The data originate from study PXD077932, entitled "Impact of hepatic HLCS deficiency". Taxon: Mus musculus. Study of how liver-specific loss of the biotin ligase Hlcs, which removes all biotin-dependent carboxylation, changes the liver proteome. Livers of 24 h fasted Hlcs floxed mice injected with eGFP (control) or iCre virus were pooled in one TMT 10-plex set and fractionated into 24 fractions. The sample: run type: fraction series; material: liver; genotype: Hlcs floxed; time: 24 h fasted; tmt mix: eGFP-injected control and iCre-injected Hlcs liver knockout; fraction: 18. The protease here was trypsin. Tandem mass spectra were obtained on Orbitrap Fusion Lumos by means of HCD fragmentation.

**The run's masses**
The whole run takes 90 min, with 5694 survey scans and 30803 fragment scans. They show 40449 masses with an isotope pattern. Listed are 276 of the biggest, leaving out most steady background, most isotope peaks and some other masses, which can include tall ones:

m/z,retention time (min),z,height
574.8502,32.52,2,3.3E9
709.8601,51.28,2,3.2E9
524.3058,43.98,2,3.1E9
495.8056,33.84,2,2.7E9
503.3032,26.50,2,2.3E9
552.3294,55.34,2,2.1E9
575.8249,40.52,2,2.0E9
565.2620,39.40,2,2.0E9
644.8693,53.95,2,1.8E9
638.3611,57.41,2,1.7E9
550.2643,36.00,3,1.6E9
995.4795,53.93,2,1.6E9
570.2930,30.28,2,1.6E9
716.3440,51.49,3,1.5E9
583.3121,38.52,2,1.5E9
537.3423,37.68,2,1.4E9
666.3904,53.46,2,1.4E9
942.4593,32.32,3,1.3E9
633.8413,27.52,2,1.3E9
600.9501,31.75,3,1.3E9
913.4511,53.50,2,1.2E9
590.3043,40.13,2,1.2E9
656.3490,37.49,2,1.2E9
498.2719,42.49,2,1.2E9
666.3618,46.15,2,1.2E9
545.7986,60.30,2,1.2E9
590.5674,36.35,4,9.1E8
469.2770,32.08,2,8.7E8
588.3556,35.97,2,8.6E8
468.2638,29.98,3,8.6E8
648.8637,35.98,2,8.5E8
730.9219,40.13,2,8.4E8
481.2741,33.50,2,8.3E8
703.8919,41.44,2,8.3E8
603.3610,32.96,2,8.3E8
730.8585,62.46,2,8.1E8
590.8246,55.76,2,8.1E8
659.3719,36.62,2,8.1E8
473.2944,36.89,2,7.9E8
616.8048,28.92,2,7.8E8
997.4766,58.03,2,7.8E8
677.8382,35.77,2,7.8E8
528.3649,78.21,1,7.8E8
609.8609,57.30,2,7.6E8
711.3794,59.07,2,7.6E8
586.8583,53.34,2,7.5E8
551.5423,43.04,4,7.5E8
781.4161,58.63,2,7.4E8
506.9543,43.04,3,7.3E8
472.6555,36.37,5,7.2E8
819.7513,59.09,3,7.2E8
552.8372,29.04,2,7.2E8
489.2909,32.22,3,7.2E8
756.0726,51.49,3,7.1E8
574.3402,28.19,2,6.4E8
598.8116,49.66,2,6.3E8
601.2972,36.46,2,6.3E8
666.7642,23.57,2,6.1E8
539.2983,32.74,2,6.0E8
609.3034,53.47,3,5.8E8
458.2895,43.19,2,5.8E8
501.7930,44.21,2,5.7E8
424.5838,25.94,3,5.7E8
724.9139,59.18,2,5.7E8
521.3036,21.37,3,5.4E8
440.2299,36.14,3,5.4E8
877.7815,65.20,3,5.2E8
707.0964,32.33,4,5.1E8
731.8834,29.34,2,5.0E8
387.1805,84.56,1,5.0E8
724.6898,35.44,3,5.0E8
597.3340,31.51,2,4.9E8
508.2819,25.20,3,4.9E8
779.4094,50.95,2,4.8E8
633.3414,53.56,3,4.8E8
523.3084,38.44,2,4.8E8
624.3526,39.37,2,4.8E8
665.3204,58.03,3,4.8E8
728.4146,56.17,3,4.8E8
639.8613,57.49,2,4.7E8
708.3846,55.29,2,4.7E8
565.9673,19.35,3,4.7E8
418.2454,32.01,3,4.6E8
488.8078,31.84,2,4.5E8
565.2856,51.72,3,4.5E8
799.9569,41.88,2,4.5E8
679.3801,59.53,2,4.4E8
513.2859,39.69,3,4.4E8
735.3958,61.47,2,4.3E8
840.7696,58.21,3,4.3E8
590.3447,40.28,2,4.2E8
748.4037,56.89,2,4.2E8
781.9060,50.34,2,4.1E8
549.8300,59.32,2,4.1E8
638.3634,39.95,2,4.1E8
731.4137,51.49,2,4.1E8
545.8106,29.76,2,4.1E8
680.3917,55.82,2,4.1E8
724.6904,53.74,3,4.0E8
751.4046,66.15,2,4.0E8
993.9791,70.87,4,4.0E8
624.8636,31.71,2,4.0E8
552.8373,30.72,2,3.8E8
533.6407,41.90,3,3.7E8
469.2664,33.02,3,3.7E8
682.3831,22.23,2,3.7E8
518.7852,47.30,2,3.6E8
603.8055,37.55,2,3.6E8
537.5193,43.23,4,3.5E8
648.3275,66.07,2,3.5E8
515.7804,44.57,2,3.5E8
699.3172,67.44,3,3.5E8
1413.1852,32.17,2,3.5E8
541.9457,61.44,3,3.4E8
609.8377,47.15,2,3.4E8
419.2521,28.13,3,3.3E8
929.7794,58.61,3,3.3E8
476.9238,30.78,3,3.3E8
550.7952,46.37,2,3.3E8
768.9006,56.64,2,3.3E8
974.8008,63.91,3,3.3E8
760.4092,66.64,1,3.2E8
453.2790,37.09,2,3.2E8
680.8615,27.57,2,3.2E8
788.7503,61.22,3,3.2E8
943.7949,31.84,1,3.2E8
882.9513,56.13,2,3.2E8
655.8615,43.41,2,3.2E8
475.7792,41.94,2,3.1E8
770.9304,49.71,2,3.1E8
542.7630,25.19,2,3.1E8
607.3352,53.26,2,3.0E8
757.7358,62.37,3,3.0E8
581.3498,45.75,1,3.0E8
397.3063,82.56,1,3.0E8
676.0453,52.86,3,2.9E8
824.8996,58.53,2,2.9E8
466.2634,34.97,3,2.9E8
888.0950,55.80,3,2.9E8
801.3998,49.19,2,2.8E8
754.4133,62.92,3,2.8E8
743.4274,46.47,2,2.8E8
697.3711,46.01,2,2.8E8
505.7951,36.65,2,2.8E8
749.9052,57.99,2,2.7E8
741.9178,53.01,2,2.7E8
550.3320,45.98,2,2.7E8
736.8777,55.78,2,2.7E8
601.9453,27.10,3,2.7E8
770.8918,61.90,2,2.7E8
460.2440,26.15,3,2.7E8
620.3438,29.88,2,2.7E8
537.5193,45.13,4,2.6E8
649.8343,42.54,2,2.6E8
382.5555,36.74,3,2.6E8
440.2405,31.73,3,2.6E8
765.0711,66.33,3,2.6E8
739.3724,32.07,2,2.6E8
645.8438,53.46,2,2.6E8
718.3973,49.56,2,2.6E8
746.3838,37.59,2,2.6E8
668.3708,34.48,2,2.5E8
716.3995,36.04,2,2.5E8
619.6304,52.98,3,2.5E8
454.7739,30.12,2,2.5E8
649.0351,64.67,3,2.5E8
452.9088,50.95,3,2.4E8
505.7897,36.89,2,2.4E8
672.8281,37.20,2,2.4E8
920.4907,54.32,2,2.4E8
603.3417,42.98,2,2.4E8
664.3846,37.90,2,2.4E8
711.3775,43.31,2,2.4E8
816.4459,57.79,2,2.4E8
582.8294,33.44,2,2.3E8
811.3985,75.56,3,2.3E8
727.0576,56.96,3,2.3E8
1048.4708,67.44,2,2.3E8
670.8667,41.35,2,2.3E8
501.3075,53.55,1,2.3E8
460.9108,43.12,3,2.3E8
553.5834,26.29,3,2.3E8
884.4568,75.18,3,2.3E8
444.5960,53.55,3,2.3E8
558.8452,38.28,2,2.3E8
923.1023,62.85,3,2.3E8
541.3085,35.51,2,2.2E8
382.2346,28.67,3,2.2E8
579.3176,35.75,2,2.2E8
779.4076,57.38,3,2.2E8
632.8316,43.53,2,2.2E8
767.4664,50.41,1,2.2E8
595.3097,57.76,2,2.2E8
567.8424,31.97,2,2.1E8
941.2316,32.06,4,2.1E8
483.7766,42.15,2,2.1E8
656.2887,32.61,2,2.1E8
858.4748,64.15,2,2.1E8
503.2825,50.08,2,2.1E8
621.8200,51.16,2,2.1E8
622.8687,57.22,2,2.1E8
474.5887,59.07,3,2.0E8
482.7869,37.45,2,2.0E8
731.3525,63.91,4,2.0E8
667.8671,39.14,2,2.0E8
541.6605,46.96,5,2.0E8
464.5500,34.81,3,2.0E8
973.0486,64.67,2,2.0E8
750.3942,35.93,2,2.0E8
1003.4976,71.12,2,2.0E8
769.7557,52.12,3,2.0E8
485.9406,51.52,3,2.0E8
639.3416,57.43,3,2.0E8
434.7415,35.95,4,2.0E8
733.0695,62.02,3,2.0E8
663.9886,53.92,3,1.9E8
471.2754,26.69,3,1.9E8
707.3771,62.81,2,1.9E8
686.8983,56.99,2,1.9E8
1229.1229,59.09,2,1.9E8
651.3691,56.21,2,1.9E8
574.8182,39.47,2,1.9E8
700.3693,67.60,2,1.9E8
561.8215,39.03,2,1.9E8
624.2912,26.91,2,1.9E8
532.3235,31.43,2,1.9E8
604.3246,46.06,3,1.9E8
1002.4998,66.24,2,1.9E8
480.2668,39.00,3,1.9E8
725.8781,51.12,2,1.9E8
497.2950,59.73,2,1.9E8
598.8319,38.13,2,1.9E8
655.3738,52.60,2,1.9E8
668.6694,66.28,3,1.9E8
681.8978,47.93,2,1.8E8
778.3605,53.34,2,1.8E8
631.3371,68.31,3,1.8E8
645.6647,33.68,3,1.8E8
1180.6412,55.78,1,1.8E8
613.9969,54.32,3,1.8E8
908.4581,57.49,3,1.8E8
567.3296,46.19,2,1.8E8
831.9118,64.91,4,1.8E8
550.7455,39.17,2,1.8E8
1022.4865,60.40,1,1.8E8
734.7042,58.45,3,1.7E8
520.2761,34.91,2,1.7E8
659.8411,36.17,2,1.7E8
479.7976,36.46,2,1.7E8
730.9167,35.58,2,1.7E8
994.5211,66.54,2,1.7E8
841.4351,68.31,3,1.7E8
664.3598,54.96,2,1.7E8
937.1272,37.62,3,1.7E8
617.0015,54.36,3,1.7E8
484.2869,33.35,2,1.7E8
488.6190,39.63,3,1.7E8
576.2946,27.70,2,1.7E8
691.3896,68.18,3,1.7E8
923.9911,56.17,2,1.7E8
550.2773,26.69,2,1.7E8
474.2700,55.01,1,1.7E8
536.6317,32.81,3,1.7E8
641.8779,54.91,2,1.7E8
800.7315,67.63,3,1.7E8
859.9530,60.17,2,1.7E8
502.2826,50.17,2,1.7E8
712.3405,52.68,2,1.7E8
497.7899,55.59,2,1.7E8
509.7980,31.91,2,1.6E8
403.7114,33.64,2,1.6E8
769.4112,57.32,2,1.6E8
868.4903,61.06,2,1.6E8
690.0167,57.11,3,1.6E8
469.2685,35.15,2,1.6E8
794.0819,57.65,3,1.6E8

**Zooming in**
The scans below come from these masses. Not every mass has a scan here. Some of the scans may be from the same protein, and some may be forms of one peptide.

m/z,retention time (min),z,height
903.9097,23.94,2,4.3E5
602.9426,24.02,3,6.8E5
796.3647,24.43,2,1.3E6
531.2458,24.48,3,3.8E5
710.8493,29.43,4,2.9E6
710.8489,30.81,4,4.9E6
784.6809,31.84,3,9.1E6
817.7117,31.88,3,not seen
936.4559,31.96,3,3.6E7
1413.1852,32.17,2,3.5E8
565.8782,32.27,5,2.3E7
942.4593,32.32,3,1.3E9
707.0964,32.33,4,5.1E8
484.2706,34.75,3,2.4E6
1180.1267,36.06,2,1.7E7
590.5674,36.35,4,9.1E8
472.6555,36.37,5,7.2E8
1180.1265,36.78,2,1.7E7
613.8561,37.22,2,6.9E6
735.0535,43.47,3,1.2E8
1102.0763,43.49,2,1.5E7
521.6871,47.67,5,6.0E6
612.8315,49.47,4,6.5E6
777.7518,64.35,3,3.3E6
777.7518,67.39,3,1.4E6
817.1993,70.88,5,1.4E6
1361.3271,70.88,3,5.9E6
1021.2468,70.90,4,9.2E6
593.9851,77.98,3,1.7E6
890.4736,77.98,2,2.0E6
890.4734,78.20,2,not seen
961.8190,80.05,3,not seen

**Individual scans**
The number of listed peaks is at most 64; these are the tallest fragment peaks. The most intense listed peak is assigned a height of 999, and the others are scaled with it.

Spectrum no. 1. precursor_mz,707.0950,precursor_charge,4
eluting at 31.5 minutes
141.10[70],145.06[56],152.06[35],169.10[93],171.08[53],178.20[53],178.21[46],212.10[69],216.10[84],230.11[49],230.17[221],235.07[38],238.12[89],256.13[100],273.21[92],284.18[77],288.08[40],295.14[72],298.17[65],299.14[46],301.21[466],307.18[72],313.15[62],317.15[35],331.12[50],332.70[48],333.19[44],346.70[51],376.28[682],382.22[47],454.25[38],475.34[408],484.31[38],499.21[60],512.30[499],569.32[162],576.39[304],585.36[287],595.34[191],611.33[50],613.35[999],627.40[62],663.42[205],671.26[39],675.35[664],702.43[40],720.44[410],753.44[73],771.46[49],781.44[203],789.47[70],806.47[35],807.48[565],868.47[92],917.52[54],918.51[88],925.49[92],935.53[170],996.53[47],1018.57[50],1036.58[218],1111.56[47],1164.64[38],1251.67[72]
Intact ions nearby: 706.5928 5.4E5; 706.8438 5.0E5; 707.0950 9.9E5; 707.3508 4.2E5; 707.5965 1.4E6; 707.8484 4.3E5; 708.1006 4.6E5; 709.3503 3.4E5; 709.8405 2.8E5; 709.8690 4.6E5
Peaks accounted for:
376.28  y1
475.34  y2
576.39  y3
663.42  y4
720.44  y5
807.48  y6
935.53  y7
1036.58  y8
1164.64  y9
1251.67  y10
301.21  b1
512.30  b3
613.35  b4
781.44  b6
868.47  b7
925.49  b8
996.53  b9
1111.56  b10
702.43  y5-18
789.47  y6-18
917.52  y7-18
918.51  y7-17
1018.57  y8-18
595.34  b4-18
273.21  a1
484.31  a3
585.36  a4
753.44  a6
141.10  internal PA-28
145.06  internal SG
169.10  internal PA
212.10  internal PN
216.10  internal NT
230.11  internal QT
235.07  internal SM[+15.9949]
238.12  internal PAS-18
256.13  internal PAS
288.08  internal N[+0.9840]GD
295.14  internal PNT-18
299.14  internal SQT-18
313.15  internal PNT
317.15  internal SQT
331.12  internal SGAN[+0.9840]
499.21  internal PASGAN[+0.9840]
230.17  tag ion
Candidate peptides: {"[+229.1629]-APNTPASGAN[+0.9840]GDGSM[+15.9949]SQTQSGSTVK[+229.1629]": "very strong"}
Source protein: Protease 1 (P15636, Achromobacter lyticus), a common contaminant

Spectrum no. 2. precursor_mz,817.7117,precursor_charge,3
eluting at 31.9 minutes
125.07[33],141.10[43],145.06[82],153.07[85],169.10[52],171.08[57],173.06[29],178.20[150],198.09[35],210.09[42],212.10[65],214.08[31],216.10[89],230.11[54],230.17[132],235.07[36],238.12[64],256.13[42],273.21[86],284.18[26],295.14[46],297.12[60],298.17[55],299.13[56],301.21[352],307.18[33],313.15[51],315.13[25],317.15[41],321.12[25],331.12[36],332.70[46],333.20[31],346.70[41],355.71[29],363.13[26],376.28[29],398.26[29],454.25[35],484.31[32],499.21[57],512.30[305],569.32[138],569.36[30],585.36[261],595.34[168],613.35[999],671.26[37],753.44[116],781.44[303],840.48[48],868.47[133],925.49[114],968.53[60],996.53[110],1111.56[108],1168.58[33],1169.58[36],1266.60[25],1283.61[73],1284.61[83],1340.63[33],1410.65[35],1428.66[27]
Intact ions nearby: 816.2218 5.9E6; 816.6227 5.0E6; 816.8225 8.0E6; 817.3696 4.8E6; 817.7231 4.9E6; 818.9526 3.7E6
Compared with scan 1, this peptide measures about 374.24 Da lighter. The peaks in common include scan 1's b1, b3, b4, b6, b7, b8 and b9.
Peaks accounted for:
301.21  b1
398.26  b2
512.30  b3
613.35  b4
781.44  b6
868.47  b7
925.49  b8
996.53  b9
595.34  b4-18
273.21  a1
484.31  a3
585.36  a4
753.44  a6
840.48  a7
968.53  a9
141.10  internal PA-28
145.06  internal SG
169.10  internal PA
173.06  internal GD
198.09  internal NT-18
212.10  internal PN
216.10  internal NT
230.11  internal QT
238.12  internal PAS-18
256.13  internal PAS
295.14  internal PNT-18
299.13  internal SQT-18
313.15  internal PNT
317.15  internal SQT
363.13  internal GSMS
230.17  tag ion
Candidate peptides: {"[+229.1629]-APNTPASGANGDGSMSQTQSGSTV": "strong"}
Source protein: Protease 1 (P15636, Achromobacter lyticus), a common contaminant

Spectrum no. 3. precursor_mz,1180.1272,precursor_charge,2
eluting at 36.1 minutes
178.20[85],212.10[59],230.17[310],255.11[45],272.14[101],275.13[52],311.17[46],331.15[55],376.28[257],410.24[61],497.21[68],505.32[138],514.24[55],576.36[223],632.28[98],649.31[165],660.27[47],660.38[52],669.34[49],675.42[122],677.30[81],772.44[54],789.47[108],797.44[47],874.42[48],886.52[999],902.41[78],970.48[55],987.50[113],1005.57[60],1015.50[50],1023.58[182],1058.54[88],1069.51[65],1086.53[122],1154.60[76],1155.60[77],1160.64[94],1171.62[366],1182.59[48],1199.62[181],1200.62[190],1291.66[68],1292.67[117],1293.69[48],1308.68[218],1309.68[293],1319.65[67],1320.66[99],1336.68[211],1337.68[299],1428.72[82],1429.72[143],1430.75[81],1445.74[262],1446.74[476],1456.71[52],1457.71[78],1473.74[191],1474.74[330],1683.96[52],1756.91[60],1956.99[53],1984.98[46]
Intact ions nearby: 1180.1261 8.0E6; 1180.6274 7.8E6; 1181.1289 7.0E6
Peaks accounted for:
376.28  y1
505.32  y2
576.36  y3
675.42  y4
789.47  y5
886.52  y6
1023.58  y7
1160.64  y8
272.14  b2
514.24  b4
677.30  b5
902.41  b8
1015.50  b9
1086.53  b10
1199.62  b11
1336.68  b12
1473.74  b13
772.44  y5-17
1005.57  y7-18
255.11  b2-17
497.21  b4-17
660.27  b5-17
1069.51  b10-17
1182.59  b11-17
1319.65  b12-17
1456.71  b13-17
649.31  a5
874.42  a8
987.50  a9
1058.54  a10
1308.68  a12
1445.74  a13
1171.62  precursor-17^2
212.10  internal PN
275.13  internal HH
311.17  internal PNV
410.24  internal PGAIA
230.17  tag ion
1200.62  b11 isotope
1309.68  a12 isotope
1320.66  b12-17 isotope
1337.68  b12 isotope
1457.71  b13-17 isotope
1474.74  b13 isotope
Candidate peptides: {"RDQNYPGAIAIHHPNVAEK[+229.1629]": "very strong"}
Source protein: Protease 1 (P15636, Achromobacter lyticus), a common contaminant

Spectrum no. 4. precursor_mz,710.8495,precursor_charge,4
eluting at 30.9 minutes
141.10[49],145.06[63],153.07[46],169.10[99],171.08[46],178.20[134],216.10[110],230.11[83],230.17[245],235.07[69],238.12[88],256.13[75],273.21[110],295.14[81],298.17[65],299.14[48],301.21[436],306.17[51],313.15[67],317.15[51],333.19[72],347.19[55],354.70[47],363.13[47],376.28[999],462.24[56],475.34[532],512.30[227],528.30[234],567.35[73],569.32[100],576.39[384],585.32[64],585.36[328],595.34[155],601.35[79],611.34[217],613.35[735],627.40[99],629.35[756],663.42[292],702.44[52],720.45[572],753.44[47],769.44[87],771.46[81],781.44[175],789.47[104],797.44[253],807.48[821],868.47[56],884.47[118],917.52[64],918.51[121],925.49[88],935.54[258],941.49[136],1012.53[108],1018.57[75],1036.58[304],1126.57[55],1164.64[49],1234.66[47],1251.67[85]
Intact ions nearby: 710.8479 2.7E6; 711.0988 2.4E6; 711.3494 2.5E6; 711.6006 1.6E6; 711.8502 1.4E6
Peaks accounted for:
376.28  y1
475.34  y2
576.39  y3
663.42  y4
720.45  y5
807.48  y6
935.54  y7
1036.58  y8
1164.64  y9
1251.67  y10
301.21  b1
528.30  b3
629.35  b4
797.44  b6
884.47  b7
941.49  b8
1012.53  b9
1126.57  b10
702.44  y5-18
789.47  y6-18
917.52  y7-18
918.51  y7-17
1018.57  y8-18
611.34  b4-18
273.21  a1
601.35  a4
769.44  a6
141.10  internal PA-28
145.06  internal SG
169.10  internal PA
216.10  internal NT
230.11  internal QT
235.07  internal SM[+15.9949]
238.12  internal PAS-18
256.13  internal PAS
295.14  internal NTP-18
299.14  internal SQT-18
313.15  internal NTP
317.15  internal SQT
363.13  internal M[+15.9949]SQ
230.17  tag ion
Candidate peptides: {"[+229.1629]-AP[+15.9949]NTPASGANGDGSM[+15.9949]SQTQSGSTVK[+229.1629]": "very weak", "[+229.1629]-APNTP[+15.9949]ASGANGDGSM[+15.9949]SQTQSGSTVK[+229.1629]": "very weak"}
Positional isomers that this scan does not fully resolve.
Source protein: Protease 1 (P15636, Achromobacter lyticus), a common contaminant, if the peptide is right

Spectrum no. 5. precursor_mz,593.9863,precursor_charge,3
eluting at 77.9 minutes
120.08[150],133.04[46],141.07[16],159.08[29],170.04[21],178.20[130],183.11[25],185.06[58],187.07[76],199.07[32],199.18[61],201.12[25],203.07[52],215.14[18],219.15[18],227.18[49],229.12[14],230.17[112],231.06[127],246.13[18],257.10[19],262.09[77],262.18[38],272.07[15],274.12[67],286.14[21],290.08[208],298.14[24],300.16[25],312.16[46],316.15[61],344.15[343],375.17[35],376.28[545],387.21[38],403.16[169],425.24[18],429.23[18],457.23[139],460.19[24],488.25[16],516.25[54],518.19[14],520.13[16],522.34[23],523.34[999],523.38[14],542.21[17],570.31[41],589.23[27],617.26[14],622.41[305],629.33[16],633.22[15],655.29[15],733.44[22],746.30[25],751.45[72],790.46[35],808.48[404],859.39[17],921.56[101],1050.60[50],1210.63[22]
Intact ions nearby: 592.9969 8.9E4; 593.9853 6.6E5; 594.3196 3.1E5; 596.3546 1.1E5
Peaks accounted for:
376.28  y1
523.34  y2
262.18  y2^2
622.41  y3
751.45  y4
808.48  y5
921.56  y6
1050.60  y7
1210.63  y8
231.06  b2
344.15  b3
457.23  b4
570.31  b5
859.39  b7
733.44  y4-18
790.46  y5-18
203.07  a2
316.15  a3
429.23  a4
159.08  internal GE-28
187.07  internal GE
199.18  internal II-28
201.12  internal DI-28
227.18  internal II
229.12  internal DI
246.13  internal IC[+57.0215]-28
262.09  internal C[+57.0215]E-28
272.07  internal C[+57.0215]E-18
274.12  internal IC[+57.0215]
286.14  internal GEV
290.08  internal C[+57.0215]E
300.16  internal EIG
387.21  internal IIC[+57.0215]
403.16  internal IC[+57.0215]E
460.19  internal C[+57.0215]EIG
516.25  internal IIC[+57.0215]E
120.08  imm. F
133.04  imm. C(cam)
230.17  tag ion
Candidate peptides: {"DDIIIC[+57.0215]EIGEVFK[+229.1629]": "very strong"}
Source protein: Sorting and assembly machinery component 50 homolog (Samm50, Q8BGH2)

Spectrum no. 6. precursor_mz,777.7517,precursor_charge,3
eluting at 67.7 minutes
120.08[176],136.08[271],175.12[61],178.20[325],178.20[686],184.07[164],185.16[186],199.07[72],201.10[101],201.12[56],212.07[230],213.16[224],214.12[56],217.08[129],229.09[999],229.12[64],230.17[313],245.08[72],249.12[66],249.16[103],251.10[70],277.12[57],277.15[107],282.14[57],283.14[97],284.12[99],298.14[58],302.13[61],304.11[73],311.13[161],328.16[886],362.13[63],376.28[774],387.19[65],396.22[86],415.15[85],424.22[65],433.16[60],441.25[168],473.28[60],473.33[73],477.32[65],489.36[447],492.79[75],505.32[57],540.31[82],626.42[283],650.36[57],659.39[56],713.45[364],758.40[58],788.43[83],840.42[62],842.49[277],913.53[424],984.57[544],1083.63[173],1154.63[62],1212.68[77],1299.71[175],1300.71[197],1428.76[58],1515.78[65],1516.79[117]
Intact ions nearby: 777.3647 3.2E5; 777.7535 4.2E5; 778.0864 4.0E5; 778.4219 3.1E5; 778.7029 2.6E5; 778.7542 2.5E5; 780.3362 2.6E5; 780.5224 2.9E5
Peaks accounted for:
376.28  y1
489.36  y2
626.42  y3
713.45  y4
842.49  y5
913.53  y6
984.57  y7
492.79  y7^2
1083.63  y8
1212.68  y9
1299.71  y10
650.36  y10^2
1428.76  y11
1515.78  y12
758.40  y12^2
229.09  b2
328.16  b3
441.25  b4
540.31  b5
212.07  b2-17
311.13  b3-17
424.22  b4-17
201.10  a2
185.16  internal VL-28
199.07  internal SE-18
201.12  internal EV-28
213.16  internal VL
214.12  internal NV
217.08  internal SE
229.12  internal EV
249.16  internal LY-28
251.10  internal YS
277.15  internal LY
304.11  internal SES
387.19  internal SEVA
433.16  internal SESE
136.08  imm. Y
230.17  tag ion
1300.71  y10 isotope
1516.79  y12 isotope
Candidate peptides: {"NNVLVLYSESEVAAESHLK[+229.1629]": "very strong"}
Source protein: Protein disulfide-isomerase A5 (Pdia5, Q921X9)

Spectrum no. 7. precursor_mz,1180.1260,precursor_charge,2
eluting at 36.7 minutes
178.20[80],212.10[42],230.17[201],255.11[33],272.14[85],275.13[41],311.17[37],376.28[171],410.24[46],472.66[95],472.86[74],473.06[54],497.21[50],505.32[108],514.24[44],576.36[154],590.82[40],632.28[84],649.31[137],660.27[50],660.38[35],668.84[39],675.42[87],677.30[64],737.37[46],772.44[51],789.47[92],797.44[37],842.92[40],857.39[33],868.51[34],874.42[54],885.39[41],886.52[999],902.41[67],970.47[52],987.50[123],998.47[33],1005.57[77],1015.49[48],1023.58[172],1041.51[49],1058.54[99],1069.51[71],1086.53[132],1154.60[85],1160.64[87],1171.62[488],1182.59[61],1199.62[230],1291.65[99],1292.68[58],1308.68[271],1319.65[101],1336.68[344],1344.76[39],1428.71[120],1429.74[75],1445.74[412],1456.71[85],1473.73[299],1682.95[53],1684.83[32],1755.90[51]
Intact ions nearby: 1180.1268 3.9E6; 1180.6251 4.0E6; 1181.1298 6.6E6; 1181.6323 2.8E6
The same precursor as scan 3. Shared peaks include scan 3's y1, y2, y3, y4, y5, y6, y7 and y8.
Peaks accounted for:
376.28  y1
505.32  y2
576.36  y3
675.42  y4
789.47  y5
886.52  y6
1023.58  y7
1160.64  y8
1344.76  y10
1682.95  y14
272.14  b2
514.24  b4
677.30  b5
902.41  b8
1015.49  b9
1086.53  b10
1199.62  b11
1336.68  b12
668.84  b12^2
1473.73  b13
737.37  b13^2
1684.83  b15
842.92  b15^2
772.44  y5-17
868.51  y6-18
1005.57  y7-18
255.11  b2-17
497.21  b4-17
660.27  b5-17
885.39  b8-17
998.47  b9-17
1069.51  b10-17
1182.59  b11-17
1319.65  b12-17
1456.71  b13-17
649.31  a5
874.42  a8
987.50  a9
1058.54  a10
1308.68  a12
1445.74  a13
1171.62  precursor-17^2
212.10  internal PN
275.13  internal HH
311.17  internal PNV
410.24  internal PGAIA
230.17  tag ion
Candidate peptides: {"RDQNYPGAIAIHHPNVAEK[+229.1629]": "very strong"}
Source protein: Protease 1 (P15636, Achromobacter lyticus), a common contaminant

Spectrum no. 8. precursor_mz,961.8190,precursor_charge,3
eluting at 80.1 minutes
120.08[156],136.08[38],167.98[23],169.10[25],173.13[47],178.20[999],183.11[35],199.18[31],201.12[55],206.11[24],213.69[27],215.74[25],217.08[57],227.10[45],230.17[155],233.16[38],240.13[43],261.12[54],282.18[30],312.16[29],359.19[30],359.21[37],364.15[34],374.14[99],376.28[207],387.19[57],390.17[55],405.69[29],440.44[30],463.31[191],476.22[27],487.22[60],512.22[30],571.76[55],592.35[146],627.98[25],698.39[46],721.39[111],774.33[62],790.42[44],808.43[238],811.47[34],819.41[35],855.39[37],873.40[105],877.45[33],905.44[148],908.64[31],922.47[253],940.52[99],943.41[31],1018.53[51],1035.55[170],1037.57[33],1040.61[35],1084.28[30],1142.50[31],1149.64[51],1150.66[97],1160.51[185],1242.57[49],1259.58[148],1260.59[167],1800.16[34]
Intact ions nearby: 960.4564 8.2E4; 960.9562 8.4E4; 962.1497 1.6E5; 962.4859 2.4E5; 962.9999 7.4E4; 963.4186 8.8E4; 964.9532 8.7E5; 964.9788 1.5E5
Peaks accounted for:
376.28  y1
463.31  y2
592.35  y3
721.39  y4
808.43  y5
922.47  y6
1035.55  y7
201.12  b2
387.19  b4
873.40  b8
1160.51  b11
1259.58  b12
790.42  y5-18
905.44  y6-17
1018.53  y7-17
183.11  b2-18
240.13  b3-18
855.39  b8-18
1142.50  b11-18
173.13  a2
359.19  a4
217.08  internal SE
227.10  internal EP
364.15  internal SEF
374.14  internal PEM[+15.9949]
390.17  internal EM[+15.9949]I
487.22  internal PEM[+15.9949]I
120.08  imm. F
230.17  tag ion
1260.59  b12 isotope
Candidate peptides: {"VTGEPEM[+15.9949]IGTEVISEFLINSEESK[+229.1629]": "strong"}
Source protein: Trafficking protein particle complex 8 (Trappc8, A0A286YCX6)

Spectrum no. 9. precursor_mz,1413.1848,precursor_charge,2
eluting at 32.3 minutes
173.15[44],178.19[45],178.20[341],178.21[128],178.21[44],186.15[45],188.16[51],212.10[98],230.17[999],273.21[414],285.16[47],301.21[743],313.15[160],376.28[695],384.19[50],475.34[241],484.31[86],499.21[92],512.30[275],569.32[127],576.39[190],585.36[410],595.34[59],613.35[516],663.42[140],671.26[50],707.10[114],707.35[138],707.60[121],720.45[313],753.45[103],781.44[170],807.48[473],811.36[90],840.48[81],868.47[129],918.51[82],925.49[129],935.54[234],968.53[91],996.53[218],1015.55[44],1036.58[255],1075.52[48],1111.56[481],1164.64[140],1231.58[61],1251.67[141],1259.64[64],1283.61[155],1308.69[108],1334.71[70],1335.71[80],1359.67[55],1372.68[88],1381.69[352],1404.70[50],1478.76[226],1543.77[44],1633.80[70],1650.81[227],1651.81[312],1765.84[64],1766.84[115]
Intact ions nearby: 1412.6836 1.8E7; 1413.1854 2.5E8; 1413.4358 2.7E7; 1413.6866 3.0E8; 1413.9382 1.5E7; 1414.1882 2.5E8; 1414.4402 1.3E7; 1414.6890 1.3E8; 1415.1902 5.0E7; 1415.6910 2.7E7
Same neutral mass as scan 1, in a different charge state. Shared peaks include scan 1's y3, y4, y5, y6, y7, y8, y9 and y10.
Peaks accounted for:
376.28  y1
475.34  y2
576.39  y3
663.42  y4
720.45  y5
807.48  y6
935.54  y7
1036.58  y8
1164.64  y9
1251.67  y10
301.21  b1
512.30  b3
613.35  b4
781.44  b6
868.47  b7
925.49  b8
996.53  b9
1111.56  b10
1283.61  b12
918.51  y7-17
1334.71  y11-64
1381.69  y11-17
1478.76  y13-64
1650.81  y15-64
1765.84  y16-64
595.34  b4-18
273.21  a1
484.31  a3
585.36  a4
753.45  a6
840.48  a7
968.53  a9
212.10  internal PN
313.15  internal PNT
384.19  internal NTPA
499.21  internal PASGAN[+0.9840]
230.17  tag ion
1335.71  y11-64 isotope
1651.81  y15-64 isotope
1766.84  y16-64 isotope
Candidate peptides: {"[+229.1629]-APNTPASGAN[+0.9840]GDGSM[+15.9949]SQTQSGSTVK[+229.1629]": "very strong"}
Source protein: Protease 1 (P15636, Achromobacter lyticus), a common contaminant

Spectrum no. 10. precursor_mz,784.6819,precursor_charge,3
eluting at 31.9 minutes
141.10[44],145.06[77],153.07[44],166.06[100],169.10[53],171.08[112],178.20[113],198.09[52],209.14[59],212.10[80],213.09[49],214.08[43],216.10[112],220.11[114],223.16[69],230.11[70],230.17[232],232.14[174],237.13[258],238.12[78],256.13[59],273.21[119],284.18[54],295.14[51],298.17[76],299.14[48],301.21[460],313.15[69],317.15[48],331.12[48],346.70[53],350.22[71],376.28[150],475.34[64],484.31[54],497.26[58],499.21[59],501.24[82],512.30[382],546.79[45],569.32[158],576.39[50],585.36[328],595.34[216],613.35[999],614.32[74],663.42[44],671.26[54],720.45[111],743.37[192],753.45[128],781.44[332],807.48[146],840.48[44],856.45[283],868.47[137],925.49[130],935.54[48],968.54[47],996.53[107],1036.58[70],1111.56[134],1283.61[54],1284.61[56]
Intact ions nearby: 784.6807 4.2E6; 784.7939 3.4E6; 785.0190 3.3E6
Against scan 2, the neutral mass is about 99.09 Da lighter. Shared peaks include that scan's b1, b3, b4, b6, b7, b8 and b9.
Peaks accounted for:
301.21  b1
512.30  b3
613.35  b4
781.44  b6
868.47  b7
925.49  b8
996.53  b9
595.34  b4-18
273.21  a1
484.31  a3
585.36  a4
753.45  a6
840.48  a7
968.54  a9
198.09  internal ASG-18
216.10  internal ASG
238.12  internal PAS-18
256.13  internal PAS
295.14  internal PNT-18
299.14  internal SQT-18
313.15  internal PNT
317.15  internal SQT
230.17  tag ion
Candidate peptides: {"[+229.1629]-APNTPASGANGDGSMSQTQSGST": "moderate"}
Source protein: Protease 1 (P15636, Achromobacter lyticus), a common contaminant, if the peptide is right

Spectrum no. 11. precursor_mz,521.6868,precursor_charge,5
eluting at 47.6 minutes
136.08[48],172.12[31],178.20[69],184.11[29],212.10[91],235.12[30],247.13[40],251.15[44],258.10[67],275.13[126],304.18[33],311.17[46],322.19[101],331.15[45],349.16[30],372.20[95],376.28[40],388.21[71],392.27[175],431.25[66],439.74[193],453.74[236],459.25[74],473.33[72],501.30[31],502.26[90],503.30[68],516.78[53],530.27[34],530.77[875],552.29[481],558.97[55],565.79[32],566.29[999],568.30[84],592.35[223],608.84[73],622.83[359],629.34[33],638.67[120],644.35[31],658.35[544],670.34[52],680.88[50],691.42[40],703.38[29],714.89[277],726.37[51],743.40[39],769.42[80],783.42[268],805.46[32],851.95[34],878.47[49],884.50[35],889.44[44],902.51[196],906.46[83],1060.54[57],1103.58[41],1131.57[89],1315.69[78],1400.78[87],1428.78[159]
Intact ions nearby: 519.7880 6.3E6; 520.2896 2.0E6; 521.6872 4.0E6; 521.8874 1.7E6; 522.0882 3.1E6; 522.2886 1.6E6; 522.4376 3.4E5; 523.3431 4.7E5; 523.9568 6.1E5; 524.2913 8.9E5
Peaks accounted for: no ion series assigned
Candidate peptides: unassigned

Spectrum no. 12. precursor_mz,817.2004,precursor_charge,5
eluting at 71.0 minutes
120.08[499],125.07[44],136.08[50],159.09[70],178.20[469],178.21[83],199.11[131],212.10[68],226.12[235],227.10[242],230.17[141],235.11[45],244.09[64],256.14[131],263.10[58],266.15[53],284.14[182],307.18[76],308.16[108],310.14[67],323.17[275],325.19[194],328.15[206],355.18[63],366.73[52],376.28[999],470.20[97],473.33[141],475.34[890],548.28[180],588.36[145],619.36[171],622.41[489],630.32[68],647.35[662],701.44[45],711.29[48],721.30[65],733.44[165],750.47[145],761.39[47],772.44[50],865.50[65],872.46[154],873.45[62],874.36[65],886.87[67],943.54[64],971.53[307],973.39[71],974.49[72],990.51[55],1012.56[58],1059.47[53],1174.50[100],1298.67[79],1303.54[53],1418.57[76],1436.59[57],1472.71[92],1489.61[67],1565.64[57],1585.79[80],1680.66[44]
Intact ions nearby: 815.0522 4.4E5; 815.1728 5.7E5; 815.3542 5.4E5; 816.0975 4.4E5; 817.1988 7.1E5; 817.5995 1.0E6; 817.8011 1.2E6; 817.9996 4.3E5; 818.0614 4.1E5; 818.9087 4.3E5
Peaks accounted for:
376.28  y1
475.34  y2
622.41  y3
750.47  y4
865.50  y5
1012.56  y6
1472.71  y10
1585.79  y11
212.10  b2
325.19  b3
647.35  b6
872.46  b8
971.53  b9
1298.67  b12
733.44  y4-17
307.18  b3-18
308.16  b3-17
630.32  b6-17
619.36  a6
943.54  a9
199.11  internal TP
226.12  internal PQ
227.10  internal PE
235.11  internal DF-28
244.09  internal DQ
256.14  internal PW-28
263.10  internal DF
284.14  internal PW
310.14  internal PET-18
323.17  internal PPQ
328.15  internal PET
355.18  internal PWA
470.20  internal PWAD
548.28  internal PPQPQ
120.08  imm. F
136.08  imm. Y
159.09  imm. W
230.17  tag ion
Candidate peptides: {"NPLPPQPQVPETPWADEGGSVYHLTDEDFDQFVK[+229.1629]": "strong"}
Source protein: Protein disulfide-isomerase A5 (Pdia5, Q921X9)

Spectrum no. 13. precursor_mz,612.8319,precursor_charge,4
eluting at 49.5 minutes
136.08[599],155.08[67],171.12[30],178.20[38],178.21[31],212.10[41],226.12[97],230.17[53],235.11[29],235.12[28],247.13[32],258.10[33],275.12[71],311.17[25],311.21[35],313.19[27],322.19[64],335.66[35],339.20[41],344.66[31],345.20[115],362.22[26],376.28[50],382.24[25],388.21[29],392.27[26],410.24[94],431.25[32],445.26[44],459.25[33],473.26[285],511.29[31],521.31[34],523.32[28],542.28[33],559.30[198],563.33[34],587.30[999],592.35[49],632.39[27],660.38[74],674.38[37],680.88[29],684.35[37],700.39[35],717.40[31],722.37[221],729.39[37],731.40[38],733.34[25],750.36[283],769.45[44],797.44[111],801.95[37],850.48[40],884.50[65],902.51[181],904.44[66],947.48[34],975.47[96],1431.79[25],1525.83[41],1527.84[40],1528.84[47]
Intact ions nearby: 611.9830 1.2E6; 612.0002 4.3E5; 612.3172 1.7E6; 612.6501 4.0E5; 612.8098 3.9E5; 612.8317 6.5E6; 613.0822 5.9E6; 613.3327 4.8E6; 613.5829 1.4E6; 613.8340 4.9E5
Peaks accounted for: no ion series assigned
Candidate peptides: none found

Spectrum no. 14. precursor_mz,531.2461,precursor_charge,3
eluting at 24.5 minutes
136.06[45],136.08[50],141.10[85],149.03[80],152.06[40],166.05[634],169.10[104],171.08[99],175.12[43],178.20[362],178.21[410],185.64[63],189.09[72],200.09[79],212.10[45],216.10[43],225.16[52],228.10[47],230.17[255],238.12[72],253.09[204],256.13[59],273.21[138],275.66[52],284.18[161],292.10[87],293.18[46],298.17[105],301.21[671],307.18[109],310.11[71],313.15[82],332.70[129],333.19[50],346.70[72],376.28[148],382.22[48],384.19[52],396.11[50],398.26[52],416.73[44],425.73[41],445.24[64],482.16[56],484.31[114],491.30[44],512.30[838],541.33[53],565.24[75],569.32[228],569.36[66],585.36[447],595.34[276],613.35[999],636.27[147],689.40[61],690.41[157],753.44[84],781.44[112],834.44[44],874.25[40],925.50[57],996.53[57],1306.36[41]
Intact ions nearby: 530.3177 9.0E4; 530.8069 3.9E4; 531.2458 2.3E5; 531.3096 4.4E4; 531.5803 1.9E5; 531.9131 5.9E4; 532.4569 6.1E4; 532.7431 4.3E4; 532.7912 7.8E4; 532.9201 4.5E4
Compared with scan 2, this peptide measures about 859.40 Da lighter. Recurring here: that scan's b1, b2, b3, b4, b6, b8 and b9.
Peaks accounted for:
166.05  y1
253.09  y2
310.11  y3
482.16  y5
301.21  b1
398.26  b2
512.30  b3
613.35  b4
781.44  b6
925.50  b8
996.53  b9
189.09  y2-64
292.10  y3-18
595.34  b4-18
273.21  a1
484.31  a3
585.36  a4
753.44  a6
141.10  internal PA-28
169.10  internal PA
212.10  internal PN
216.10  internal NT
238.12  internal PAS-18
256.13  internal PAS
313.15  internal PNT
384.19  internal NTPA
230.17  tag ion
Candidate peptides: {"[+229.1629]-APNTPASGANGDGSM[+15.9949]": "very strong"}
Source protein: Protease 1 (P15636, Achromobacter lyticus), a common contaminant

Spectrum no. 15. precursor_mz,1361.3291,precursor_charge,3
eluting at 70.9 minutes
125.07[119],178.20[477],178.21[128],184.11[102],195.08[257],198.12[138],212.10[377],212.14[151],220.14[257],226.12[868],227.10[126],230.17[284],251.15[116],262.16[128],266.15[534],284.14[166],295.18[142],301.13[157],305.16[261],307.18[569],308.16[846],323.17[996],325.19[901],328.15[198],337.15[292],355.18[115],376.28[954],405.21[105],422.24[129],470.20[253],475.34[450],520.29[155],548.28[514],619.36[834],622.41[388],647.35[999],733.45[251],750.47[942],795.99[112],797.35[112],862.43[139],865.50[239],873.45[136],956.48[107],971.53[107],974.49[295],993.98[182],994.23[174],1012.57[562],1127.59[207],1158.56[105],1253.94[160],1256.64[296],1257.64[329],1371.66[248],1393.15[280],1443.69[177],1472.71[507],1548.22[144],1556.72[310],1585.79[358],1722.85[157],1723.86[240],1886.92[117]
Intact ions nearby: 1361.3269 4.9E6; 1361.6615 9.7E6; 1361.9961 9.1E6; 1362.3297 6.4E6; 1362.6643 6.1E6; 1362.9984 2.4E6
The same neutral mass as scan 12, at another charge and at about the same time. Recurring here: scan 12's y1, y2, y3, y4, y5, y6, y10 and y11.
Peaks accounted for:
376.28  y1
475.34  y2
622.41  y3
750.47  y4
865.50  y5
1012.57  y6
1127.59  y7
1256.64  y8
1371.66  y9
1472.71  y10
1585.79  y11
1722.85  y12
212.10  b2
325.19  b3
422.24  b4
647.35  b6
971.53  b9
733.45  y4-17
195.08  b2-17
307.18  b3-18
308.16  b3-17
405.21  b4-17
184.11  a2
619.36  a6
198.12  internal PQ-28
226.12  internal PQ
227.10  internal PE
251.15  internal HL
284.14  internal PW
301.13  internal YH
323.17  internal PPQ
328.15  internal PET
355.18  internal PWA
470.20  internal PWAD
548.28  internal PPQPQ
230.17  tag ion
1257.64  y8 isotope
1723.86  y12 isotope
Candidate peptides: {"NPLPPQPQVPETPWADEGGSVYHLTDEDFDQFVK[+229.1629]": "very strong"}
Source protein: Protein disulfide-isomerase A5 (Pdia5, Q921X9)

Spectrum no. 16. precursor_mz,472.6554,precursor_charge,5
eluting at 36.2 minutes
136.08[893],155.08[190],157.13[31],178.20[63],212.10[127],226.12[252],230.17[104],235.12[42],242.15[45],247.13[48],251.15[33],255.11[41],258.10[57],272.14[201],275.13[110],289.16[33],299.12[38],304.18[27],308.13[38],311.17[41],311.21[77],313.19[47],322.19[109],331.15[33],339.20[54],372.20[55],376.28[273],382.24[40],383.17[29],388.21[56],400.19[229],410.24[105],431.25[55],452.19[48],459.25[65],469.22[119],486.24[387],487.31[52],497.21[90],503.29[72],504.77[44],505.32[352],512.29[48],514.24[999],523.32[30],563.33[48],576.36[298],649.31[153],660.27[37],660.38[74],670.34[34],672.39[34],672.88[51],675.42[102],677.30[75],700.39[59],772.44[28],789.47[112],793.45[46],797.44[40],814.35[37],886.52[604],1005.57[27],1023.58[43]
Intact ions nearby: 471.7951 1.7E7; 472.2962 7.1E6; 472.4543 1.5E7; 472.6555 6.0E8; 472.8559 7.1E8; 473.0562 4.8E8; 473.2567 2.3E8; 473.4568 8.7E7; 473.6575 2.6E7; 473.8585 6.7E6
Same neutral mass as scan 3, at another charge and at about the same time. Shared peaks include that scan's b5, y1, y2, y3, y4, y5, y6 and y7.
Peaks accounted for:
376.28  y1
505.32  y2
576.36  y3
675.42  y4
789.47  y5
886.52  y6
1023.58  y7
512.29  y7^2
672.88  y10^2
793.45  y13^2
272.14  b2
400.19  b3
514.24  b4
677.30  b5
487.31  y2-18
772.44  y5-17
1005.57  y7-18
503.29  y7-18^2
255.11  b2-17
383.17  b3-17
497.21  b4-17
660.27  b5-17
814.35  b7-17
372.20  a3
486.24  a4
649.31  a5
155.08  internal PG
212.10  internal PN
226.12  internal PGA
235.12  internal HP
242.15  internal GAI
247.13  internal HH-28
251.15  internal IH
275.13  internal HH
311.17  internal PNV
313.19  internal GAIA
322.19  internal AIH
339.20  internal PGAI
388.21  internal IHH
410.24  internal PGAIA
459.25  internal AIHH
523.32  internal PGAIAI
136.08  imm. Y
230.17  tag ion
Candidate peptides: {"RDQNYPGAIAIHHPNVAEK[+229.1629]": "very strong"}
Source protein: Protease 1 (P15636, Achromobacter lyticus), a common contaminant

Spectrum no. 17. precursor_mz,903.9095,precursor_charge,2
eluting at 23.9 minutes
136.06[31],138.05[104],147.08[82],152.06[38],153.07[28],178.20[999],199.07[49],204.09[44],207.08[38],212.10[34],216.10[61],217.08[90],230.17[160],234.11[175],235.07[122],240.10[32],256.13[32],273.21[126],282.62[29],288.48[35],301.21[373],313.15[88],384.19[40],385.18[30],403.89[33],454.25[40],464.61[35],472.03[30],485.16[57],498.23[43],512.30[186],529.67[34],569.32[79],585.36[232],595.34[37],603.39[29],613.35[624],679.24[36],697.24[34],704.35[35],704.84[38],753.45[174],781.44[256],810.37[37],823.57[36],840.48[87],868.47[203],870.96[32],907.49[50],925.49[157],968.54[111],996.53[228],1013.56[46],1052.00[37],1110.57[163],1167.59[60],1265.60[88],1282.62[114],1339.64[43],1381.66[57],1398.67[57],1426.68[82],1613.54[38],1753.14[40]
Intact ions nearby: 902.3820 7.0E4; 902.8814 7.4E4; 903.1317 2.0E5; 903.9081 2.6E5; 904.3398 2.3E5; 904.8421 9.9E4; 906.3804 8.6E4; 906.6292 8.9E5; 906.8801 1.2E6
Compared with scan 14, the neutral mass is about 215.09 Da heavier. Recurring here: scan 14's b1, b3, b4, b6, b8 and b9. Moved by the same mass: scan 14's y5 to 697.24 (y7 here).
Peaks accounted for:
147.08  y1
234.11  y2
697.24  y7
301.21  b1
512.30  b3
613.35  b4
781.44  b6
868.47  b7
925.49  b8
996.53  b9
1110.57  b10
1167.59  b11
1282.62  b12
1339.64  b13
1426.68  b14
216.10  y2-18
217.08  y2-17
679.24  y7-18
595.34  b4-18
907.49  b8-18
1265.60  b12-17
273.21  a1
585.36  a4
753.45  a6
840.48  a7
968.54  a9
1398.67  a14
207.08  internal SM[+15.9949]-28
212.10  internal PN
235.07  internal SM[+15.9949]
256.13  internal PAS
313.15  internal PNT
384.19  internal NTPA
498.23  internal PASGAN
230.17  tag ion
Candidate peptides: {"[+229.1629]-APNTPASGANGDGSM[+15.9949]SQ": "very strong"}
Source protein: Protease 1 (P15636, Achromobacter lyticus), a common contaminant

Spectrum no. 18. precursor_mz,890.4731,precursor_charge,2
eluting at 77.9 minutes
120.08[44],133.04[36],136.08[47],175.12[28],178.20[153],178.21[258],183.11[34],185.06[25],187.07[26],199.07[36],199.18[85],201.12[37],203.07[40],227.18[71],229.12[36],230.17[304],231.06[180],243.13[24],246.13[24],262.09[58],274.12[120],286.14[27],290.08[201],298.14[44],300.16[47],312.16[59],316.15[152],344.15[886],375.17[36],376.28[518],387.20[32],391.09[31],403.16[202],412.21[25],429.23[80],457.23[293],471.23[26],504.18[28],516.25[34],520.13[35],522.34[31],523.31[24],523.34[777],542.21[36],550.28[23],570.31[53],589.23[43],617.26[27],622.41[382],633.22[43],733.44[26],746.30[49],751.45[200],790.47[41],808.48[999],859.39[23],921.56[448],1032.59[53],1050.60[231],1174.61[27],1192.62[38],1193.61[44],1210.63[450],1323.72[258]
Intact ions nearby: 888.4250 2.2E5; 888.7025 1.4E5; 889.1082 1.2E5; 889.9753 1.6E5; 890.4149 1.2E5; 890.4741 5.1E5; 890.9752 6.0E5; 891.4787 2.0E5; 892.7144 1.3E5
Same neutral mass as scan 5, in a different charge state and at about the same time. The peaks in common include that scan's y1, y2, y3, y4, y5, y6, y7 and y8.
Peaks accounted for:
376.28  y1
523.34  y2
622.41  y3
751.45  y4
808.48  y5
921.56  y6
1050.60  y7
1210.63  y8
1323.72  y9
231.06  b2
344.15  b3
457.23  b4
570.31  b5
859.39  b7
733.44  y4-18
790.47  y5-18
1032.59  y7-18
1192.62  y8-18
1193.61  y8-17
203.07  a2
316.15  a3
429.23  a4
187.07  internal GE
199.18  internal II-28
201.12  internal DI-28
227.18  internal II
229.12  internal DI
243.13  internal EI
246.13  internal IC[+57.0215]-28
262.09  internal C[+57.0215]E-28
274.12  internal IC[+57.0215]
286.14  internal GEV
290.08  internal C[+57.0215]E
300.16  internal EIG
387.20  internal IIC[+57.0215]
403.16  internal IC[+57.0215]E
516.25  internal IIC[+57.0215]E
120.08  imm. F
133.04  imm. C(cam)
230.17  tag ion
Candidate peptides: {"DDIIIC[+57.0215]EIGEVFK[+229.1629]": "very strong"}
Source protein: Sorting and assembly machinery component 50 homolog (Samm50, Q8BGH2)

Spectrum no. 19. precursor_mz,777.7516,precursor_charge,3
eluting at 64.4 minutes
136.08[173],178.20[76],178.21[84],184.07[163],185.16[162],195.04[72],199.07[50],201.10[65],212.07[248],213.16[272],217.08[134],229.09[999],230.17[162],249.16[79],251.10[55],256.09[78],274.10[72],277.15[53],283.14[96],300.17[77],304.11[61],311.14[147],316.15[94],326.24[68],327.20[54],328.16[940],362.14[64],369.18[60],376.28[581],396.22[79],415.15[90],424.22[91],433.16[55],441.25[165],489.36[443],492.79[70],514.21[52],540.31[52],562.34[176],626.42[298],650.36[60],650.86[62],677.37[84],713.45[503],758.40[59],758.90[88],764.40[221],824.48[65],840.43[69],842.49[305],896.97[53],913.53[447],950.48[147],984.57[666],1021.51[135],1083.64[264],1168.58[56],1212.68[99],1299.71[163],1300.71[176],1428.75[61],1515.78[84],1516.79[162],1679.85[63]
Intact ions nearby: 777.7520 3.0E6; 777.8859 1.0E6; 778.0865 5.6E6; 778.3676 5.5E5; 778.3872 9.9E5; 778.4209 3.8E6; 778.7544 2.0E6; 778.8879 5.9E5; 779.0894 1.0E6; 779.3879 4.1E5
The same precursor as scan 6, but 3 min earlier. The peaks in common include that scan's y7^2, y8, y9, y10, y10^2, y11, y12 and y12^2.
Peaks accounted for:
376.28  y1
489.36  y2
626.42  y3
713.45  y4
842.49  y5
913.53  y6
984.57  y7
492.79  y7^2
1083.64  y8
1212.68  y9
1299.71  y10
650.36  y10^2
1428.75  y11
1515.78  y12
758.40  y12^2
229.09  b2
328.16  b3
441.25  b4
540.31  b5
824.48  y5-18
212.07  b2-17
311.14  b3-17
424.22  b4-17
201.10  a2
300.17  a3
185.16  internal VL-28
199.07  internal SE-18
213.16  internal VL
217.08  internal SE
249.16  internal LY-28
251.10  internal YS
277.15  internal LY
304.11  internal SES
316.15  internal SEV
326.24  internal LVL
327.20  internal NVL
433.16  internal SESE
136.08  imm. Y
230.17  tag ion
650.86  y10^2 isotope
758.90  y12^2 isotope
1300.71  y10 isotope
Candidate peptides: {"NNVLVLYSESEVAAESHLK[+229.1629]": "very strong"}
Source protein: Protein disulfide-isomerase A5 (Pdia5, Q921X9)

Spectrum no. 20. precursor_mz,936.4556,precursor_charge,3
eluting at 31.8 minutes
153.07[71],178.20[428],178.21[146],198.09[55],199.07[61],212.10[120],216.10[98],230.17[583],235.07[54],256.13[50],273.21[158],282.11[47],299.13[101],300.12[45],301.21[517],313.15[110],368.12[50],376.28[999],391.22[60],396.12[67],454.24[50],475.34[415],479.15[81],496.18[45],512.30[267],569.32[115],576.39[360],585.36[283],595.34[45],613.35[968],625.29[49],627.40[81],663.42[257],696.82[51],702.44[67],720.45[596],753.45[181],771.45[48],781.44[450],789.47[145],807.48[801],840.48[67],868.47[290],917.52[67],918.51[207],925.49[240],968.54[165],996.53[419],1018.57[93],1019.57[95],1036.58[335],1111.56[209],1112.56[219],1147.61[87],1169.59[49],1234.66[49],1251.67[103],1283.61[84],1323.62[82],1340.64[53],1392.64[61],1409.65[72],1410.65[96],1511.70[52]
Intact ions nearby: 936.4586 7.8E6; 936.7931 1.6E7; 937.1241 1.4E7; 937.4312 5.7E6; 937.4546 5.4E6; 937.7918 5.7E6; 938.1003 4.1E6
Peaks accounted for: no ion series assigned
Candidate peptides: unidentified

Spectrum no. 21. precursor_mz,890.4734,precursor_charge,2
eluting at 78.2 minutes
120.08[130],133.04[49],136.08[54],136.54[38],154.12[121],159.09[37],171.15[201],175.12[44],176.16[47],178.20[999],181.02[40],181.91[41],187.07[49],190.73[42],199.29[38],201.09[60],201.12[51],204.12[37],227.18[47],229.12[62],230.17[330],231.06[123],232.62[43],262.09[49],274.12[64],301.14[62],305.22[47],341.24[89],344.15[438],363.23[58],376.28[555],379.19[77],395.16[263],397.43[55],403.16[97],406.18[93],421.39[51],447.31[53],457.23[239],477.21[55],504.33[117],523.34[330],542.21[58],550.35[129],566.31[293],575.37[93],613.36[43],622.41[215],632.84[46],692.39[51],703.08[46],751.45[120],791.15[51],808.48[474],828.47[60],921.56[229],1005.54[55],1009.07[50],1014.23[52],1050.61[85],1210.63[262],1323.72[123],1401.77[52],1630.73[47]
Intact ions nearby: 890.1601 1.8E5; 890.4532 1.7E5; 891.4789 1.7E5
Same precursor as scan 18 and at about the same time. The peaks in common include that scan's y2, y3, y4, y5, y6, y7, y8 and y9.
Peaks accounted for:
376.28  y1
523.34  y2
622.41  y3
751.45  y4
808.48  y5
921.56  y6
1050.61  y7
1210.63  y8
1323.72  y9
231.06  b2
344.15  b3
457.23  b4
187.07  internal GE
201.12  internal DI-28
227.18  internal II
229.12  internal DI
274.12  internal IC[+57.0215]
403.16  internal IC[+57.0215]E
120.08  imm. F
133.04  imm. C(cam)
230.17  tag ion
Candidate peptides: {"DDIIIC[+57.0215]EIGEVFK[+229.1629]": "very strong"}
Source protein: Sorting and assembly machinery component 50 homolog (Samm50, Q8BGH2)

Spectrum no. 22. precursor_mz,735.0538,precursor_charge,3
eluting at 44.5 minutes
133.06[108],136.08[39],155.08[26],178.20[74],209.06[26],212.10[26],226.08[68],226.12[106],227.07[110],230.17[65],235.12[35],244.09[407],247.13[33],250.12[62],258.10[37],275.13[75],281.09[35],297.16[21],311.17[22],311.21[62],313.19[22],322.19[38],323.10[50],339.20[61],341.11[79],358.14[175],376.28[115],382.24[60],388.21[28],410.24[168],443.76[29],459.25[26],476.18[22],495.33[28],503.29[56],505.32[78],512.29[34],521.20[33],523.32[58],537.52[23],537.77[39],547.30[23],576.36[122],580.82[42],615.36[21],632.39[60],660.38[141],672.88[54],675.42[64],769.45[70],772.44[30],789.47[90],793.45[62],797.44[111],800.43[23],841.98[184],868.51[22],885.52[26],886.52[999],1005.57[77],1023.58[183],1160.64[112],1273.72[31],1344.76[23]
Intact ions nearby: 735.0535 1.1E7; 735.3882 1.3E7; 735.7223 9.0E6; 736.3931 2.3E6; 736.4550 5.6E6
Against scan 7, the neutral mass is about 156.10 Da lighter. The peaks in common include that scan's y2, y3, y4, y5, y6, y7, y8 and y10. Shifted by that mass: that scan's b4 to 358.14 (b3 here), b5 to 521.20 (b4 here).
Peaks accounted for:
376.28  y1
505.32  y2
576.36  y3
675.42  y4
789.47  y5
886.52  y6
443.76  y6^2
1023.58  y7
512.29  y7^2
1160.64  y8
580.82  y8^2
1273.72  y9
1344.76  y10
672.88  y10^2
793.45  y13^2
841.98  y14^2
244.09  b2
358.14  b3
521.20  b4
772.44  y5-17
868.51  y6-18
1005.57  y7-18
503.29  y7-18^2
226.08  b2-18
227.07  b2-17
341.11  b3-17
155.08  internal PG
212.10  internal PN
226.12  internal PGA
235.12  internal HP
247.13  internal HH-28
275.13  internal HH
311.17  internal PNV
313.19  internal GAIA
322.19  internal AIH
339.20  internal PGAI
388.21  internal IHH
410.24  internal PGAIA
459.25  internal AIHH
523.32  internal PGAIAI
136.08  imm. Y
230.17  tag ion
Candidate peptides: {"DQNYPGAIAIHHPNVAEK[+229.1629]": "very strong"}
Source protein: Protease 1 (P15636, Achromobacter lyticus), a common contaminant

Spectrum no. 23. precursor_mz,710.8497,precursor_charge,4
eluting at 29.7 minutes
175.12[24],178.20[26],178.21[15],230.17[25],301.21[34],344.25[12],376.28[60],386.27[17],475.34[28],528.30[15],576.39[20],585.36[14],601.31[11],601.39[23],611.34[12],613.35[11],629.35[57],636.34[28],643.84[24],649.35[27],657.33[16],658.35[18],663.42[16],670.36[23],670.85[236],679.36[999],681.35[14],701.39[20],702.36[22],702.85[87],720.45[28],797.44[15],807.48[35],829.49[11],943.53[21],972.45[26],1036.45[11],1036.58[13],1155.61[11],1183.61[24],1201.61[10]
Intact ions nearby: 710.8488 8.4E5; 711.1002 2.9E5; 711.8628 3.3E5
Compared with scan 9, this peptide measures about 15.01 Da heavier. Shared peaks include that scan's b1, y1, y2, y3, y4, y5, y6 and y8.
Peaks accounted for:
376.28  y1
475.34  y2
576.39  y3
663.42  y4
720.45  y5
807.48  y6
1036.58  y8
301.21  b1
528.30  b3
629.35  b4
797.44  b6
611.34  b4-18
230.17  tag ion
Candidate peptides: {"[+229.1629]-AP[+15.9949]NTPASGANGDGSM[+15.9949]SQTQSGSTVK[+229.1629]": "moderate"}
Source protein: Protease 1 (P15636, Achromobacter lyticus), a common contaminant, if the peptide is right

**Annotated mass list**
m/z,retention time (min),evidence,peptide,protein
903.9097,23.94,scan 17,[+229.1629]-APNTPASGANGDGSM[+15.9949]SQ,"Protease 1 (P15636) of Achromobacter lyticus, a contaminant"
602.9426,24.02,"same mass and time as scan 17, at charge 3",[+229.1629]-APNTPASGANGDGSM[+15.9949]SQ,"Protease 1 (P15636) of Achromobacter lyticus, a contaminant"
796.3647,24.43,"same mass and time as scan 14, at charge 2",[+229.1629]-APNTPASGANGDGSM[+15.9949],"Protease 1 (P15636) of Achromobacter lyticus, a contaminant"
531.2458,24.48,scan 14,[+229.1629]-APNTPASGANGDGSM[+15.9949],"Protease 1 (P15636) of Achromobacter lyticus, a contaminant"
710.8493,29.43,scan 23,[+229.1629]-AP[+15.9949]NTPASGANGDGSM[+15.9949]SQTQSGSTVK[+229.1629] (uncertain),"Protease 1 (P15636) of Achromobacter lyticus, a contaminant, if the peptide is right"
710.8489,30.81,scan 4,[+229.1629]-AP[+15.9949]NTPASGANGDGSM[+15.9949]SQTQSGSTVK[+229.1629] (only a guess),"Protease 1 (P15636) of Achromobacter lyticus, a contaminant, if the peptide is right"
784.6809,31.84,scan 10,[+229.1629]-APNTPASGANGDGSMSQTQSGST (uncertain),"Protease 1 (P15636) of Achromobacter lyticus, a contaminant, if the peptide is right"
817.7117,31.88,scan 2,[+229.1629]-APNTPASGANGDGSMSQTQSGSTV,"Protease 1 (P15636) of Achromobacter lyticus, a contaminant"
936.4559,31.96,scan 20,unassigned,-
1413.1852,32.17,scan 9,[+229.1629]-APNTPASGAN[+0.9840]GDGSM[+15.9949]SQTQSGSTVK[+229.1629],"Protease 1 (P15636) of Achromobacter lyticus, a contaminant"
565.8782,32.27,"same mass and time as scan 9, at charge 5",[+229.1629]-APNTPASGAN[+0.9840]GDGSM[+15.9949]SQTQSGSTVK[+229.1629],"Protease 1 (P15636) of Achromobacter lyticus, a contaminant"
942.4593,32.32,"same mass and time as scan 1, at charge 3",[+229.1629]-APNTPASGAN[+0.9840]GDGSM[+15.9949]SQTQSGSTVK[+229.1629],"Protease 1 (P15636) of Achromobacter lyticus, a contaminant"
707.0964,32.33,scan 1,[+229.1629]-APNTPASGAN[+0.9840]GDGSM[+15.9949]SQTQSGSTVK[+229.1629],"Protease 1 (P15636) of Achromobacter lyticus, a contaminant"
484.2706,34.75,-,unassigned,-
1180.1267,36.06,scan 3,RDQNYPGAIAIHHPNVAEK[+229.1629],"Protease 1 (P15636) of Achromobacter lyticus, a contaminant"
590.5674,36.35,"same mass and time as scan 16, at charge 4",RDQNYPGAIAIHHPNVAEK[+229.1629],"Protease 1 (P15636) of Achromobacter lyticus, a contaminant"
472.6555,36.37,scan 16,RDQNYPGAIAIHHPNVAEK[+229.1629],"Protease 1 (P15636) of Achromobacter lyticus, a contaminant"
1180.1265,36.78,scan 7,RDQNYPGAIAIHHPNVAEK[+229.1629],"Protease 1 (P15636) of Achromobacter lyticus, a contaminant"
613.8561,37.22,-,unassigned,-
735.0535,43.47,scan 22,DQNYPGAIAIHHPNVAEK[+229.1629],"Protease 1 (P15636) of Achromobacter lyticus, a contaminant"
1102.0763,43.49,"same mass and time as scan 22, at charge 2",DQNYPGAIAIHHPNVAEK[+229.1629],"Protease 1 (P15636) of Achromobacter lyticus, a contaminant"
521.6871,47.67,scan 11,unassigned,-
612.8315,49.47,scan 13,unassigned,-
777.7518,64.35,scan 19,NNVLVLYSESEVAAESHLK[+229.1629],Pdia5
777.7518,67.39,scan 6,NNVLVLYSESEVAAESHLK[+229.1629],Pdia5
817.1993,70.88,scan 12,NPLPPQPQVPETPWADEGGSVYHLTDEDFDQFVK[+229.1629],Pdia5
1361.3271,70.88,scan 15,NPLPPQPQVPETPWADEGGSVYHLTDEDFDQFVK[+229.1629],Pdia5
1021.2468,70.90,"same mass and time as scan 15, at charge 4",NPLPPQPQVPETPWADEGGSVYHLTDEDFDQFVK[+229.1629],Pdia5
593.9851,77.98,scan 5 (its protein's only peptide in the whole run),DDIIIC[+57.0215]EIGEVFK[+229.1629],Samm50 (rests on one peptide)
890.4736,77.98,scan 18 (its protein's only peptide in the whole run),DDIIIC[+57.0215]EIGEVFK[+229.1629],Samm50 (rests on one peptide)
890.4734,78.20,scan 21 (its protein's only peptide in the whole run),DDIIIC[+57.0215]EIGEVFK[+229.1629],Samm50 (rests on one peptide)
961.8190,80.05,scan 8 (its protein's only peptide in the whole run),VTGEPEM[+15.9949]IGTEVISEFLINSEESK[+229.1629],Trappc8 (rests on one peptide)

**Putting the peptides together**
- Scans 1, 2, 3, 7, 9, 14, 16, 17 and 22: 6 peptides of Protease 1 (P15636, Achromobacter lyticus), a common contaminant. These scans cover residues 287-311 and 342-360 of its 653 residues. Scans 4, 10 and 23 may belong here too.
- Scans 6, 12, 15 and 19: 2 peptides of Protein disulfide-isomerase A5 (Pdia5, Q921X9). These scans cover residues 45-63 and 256-289 of its 517 residues.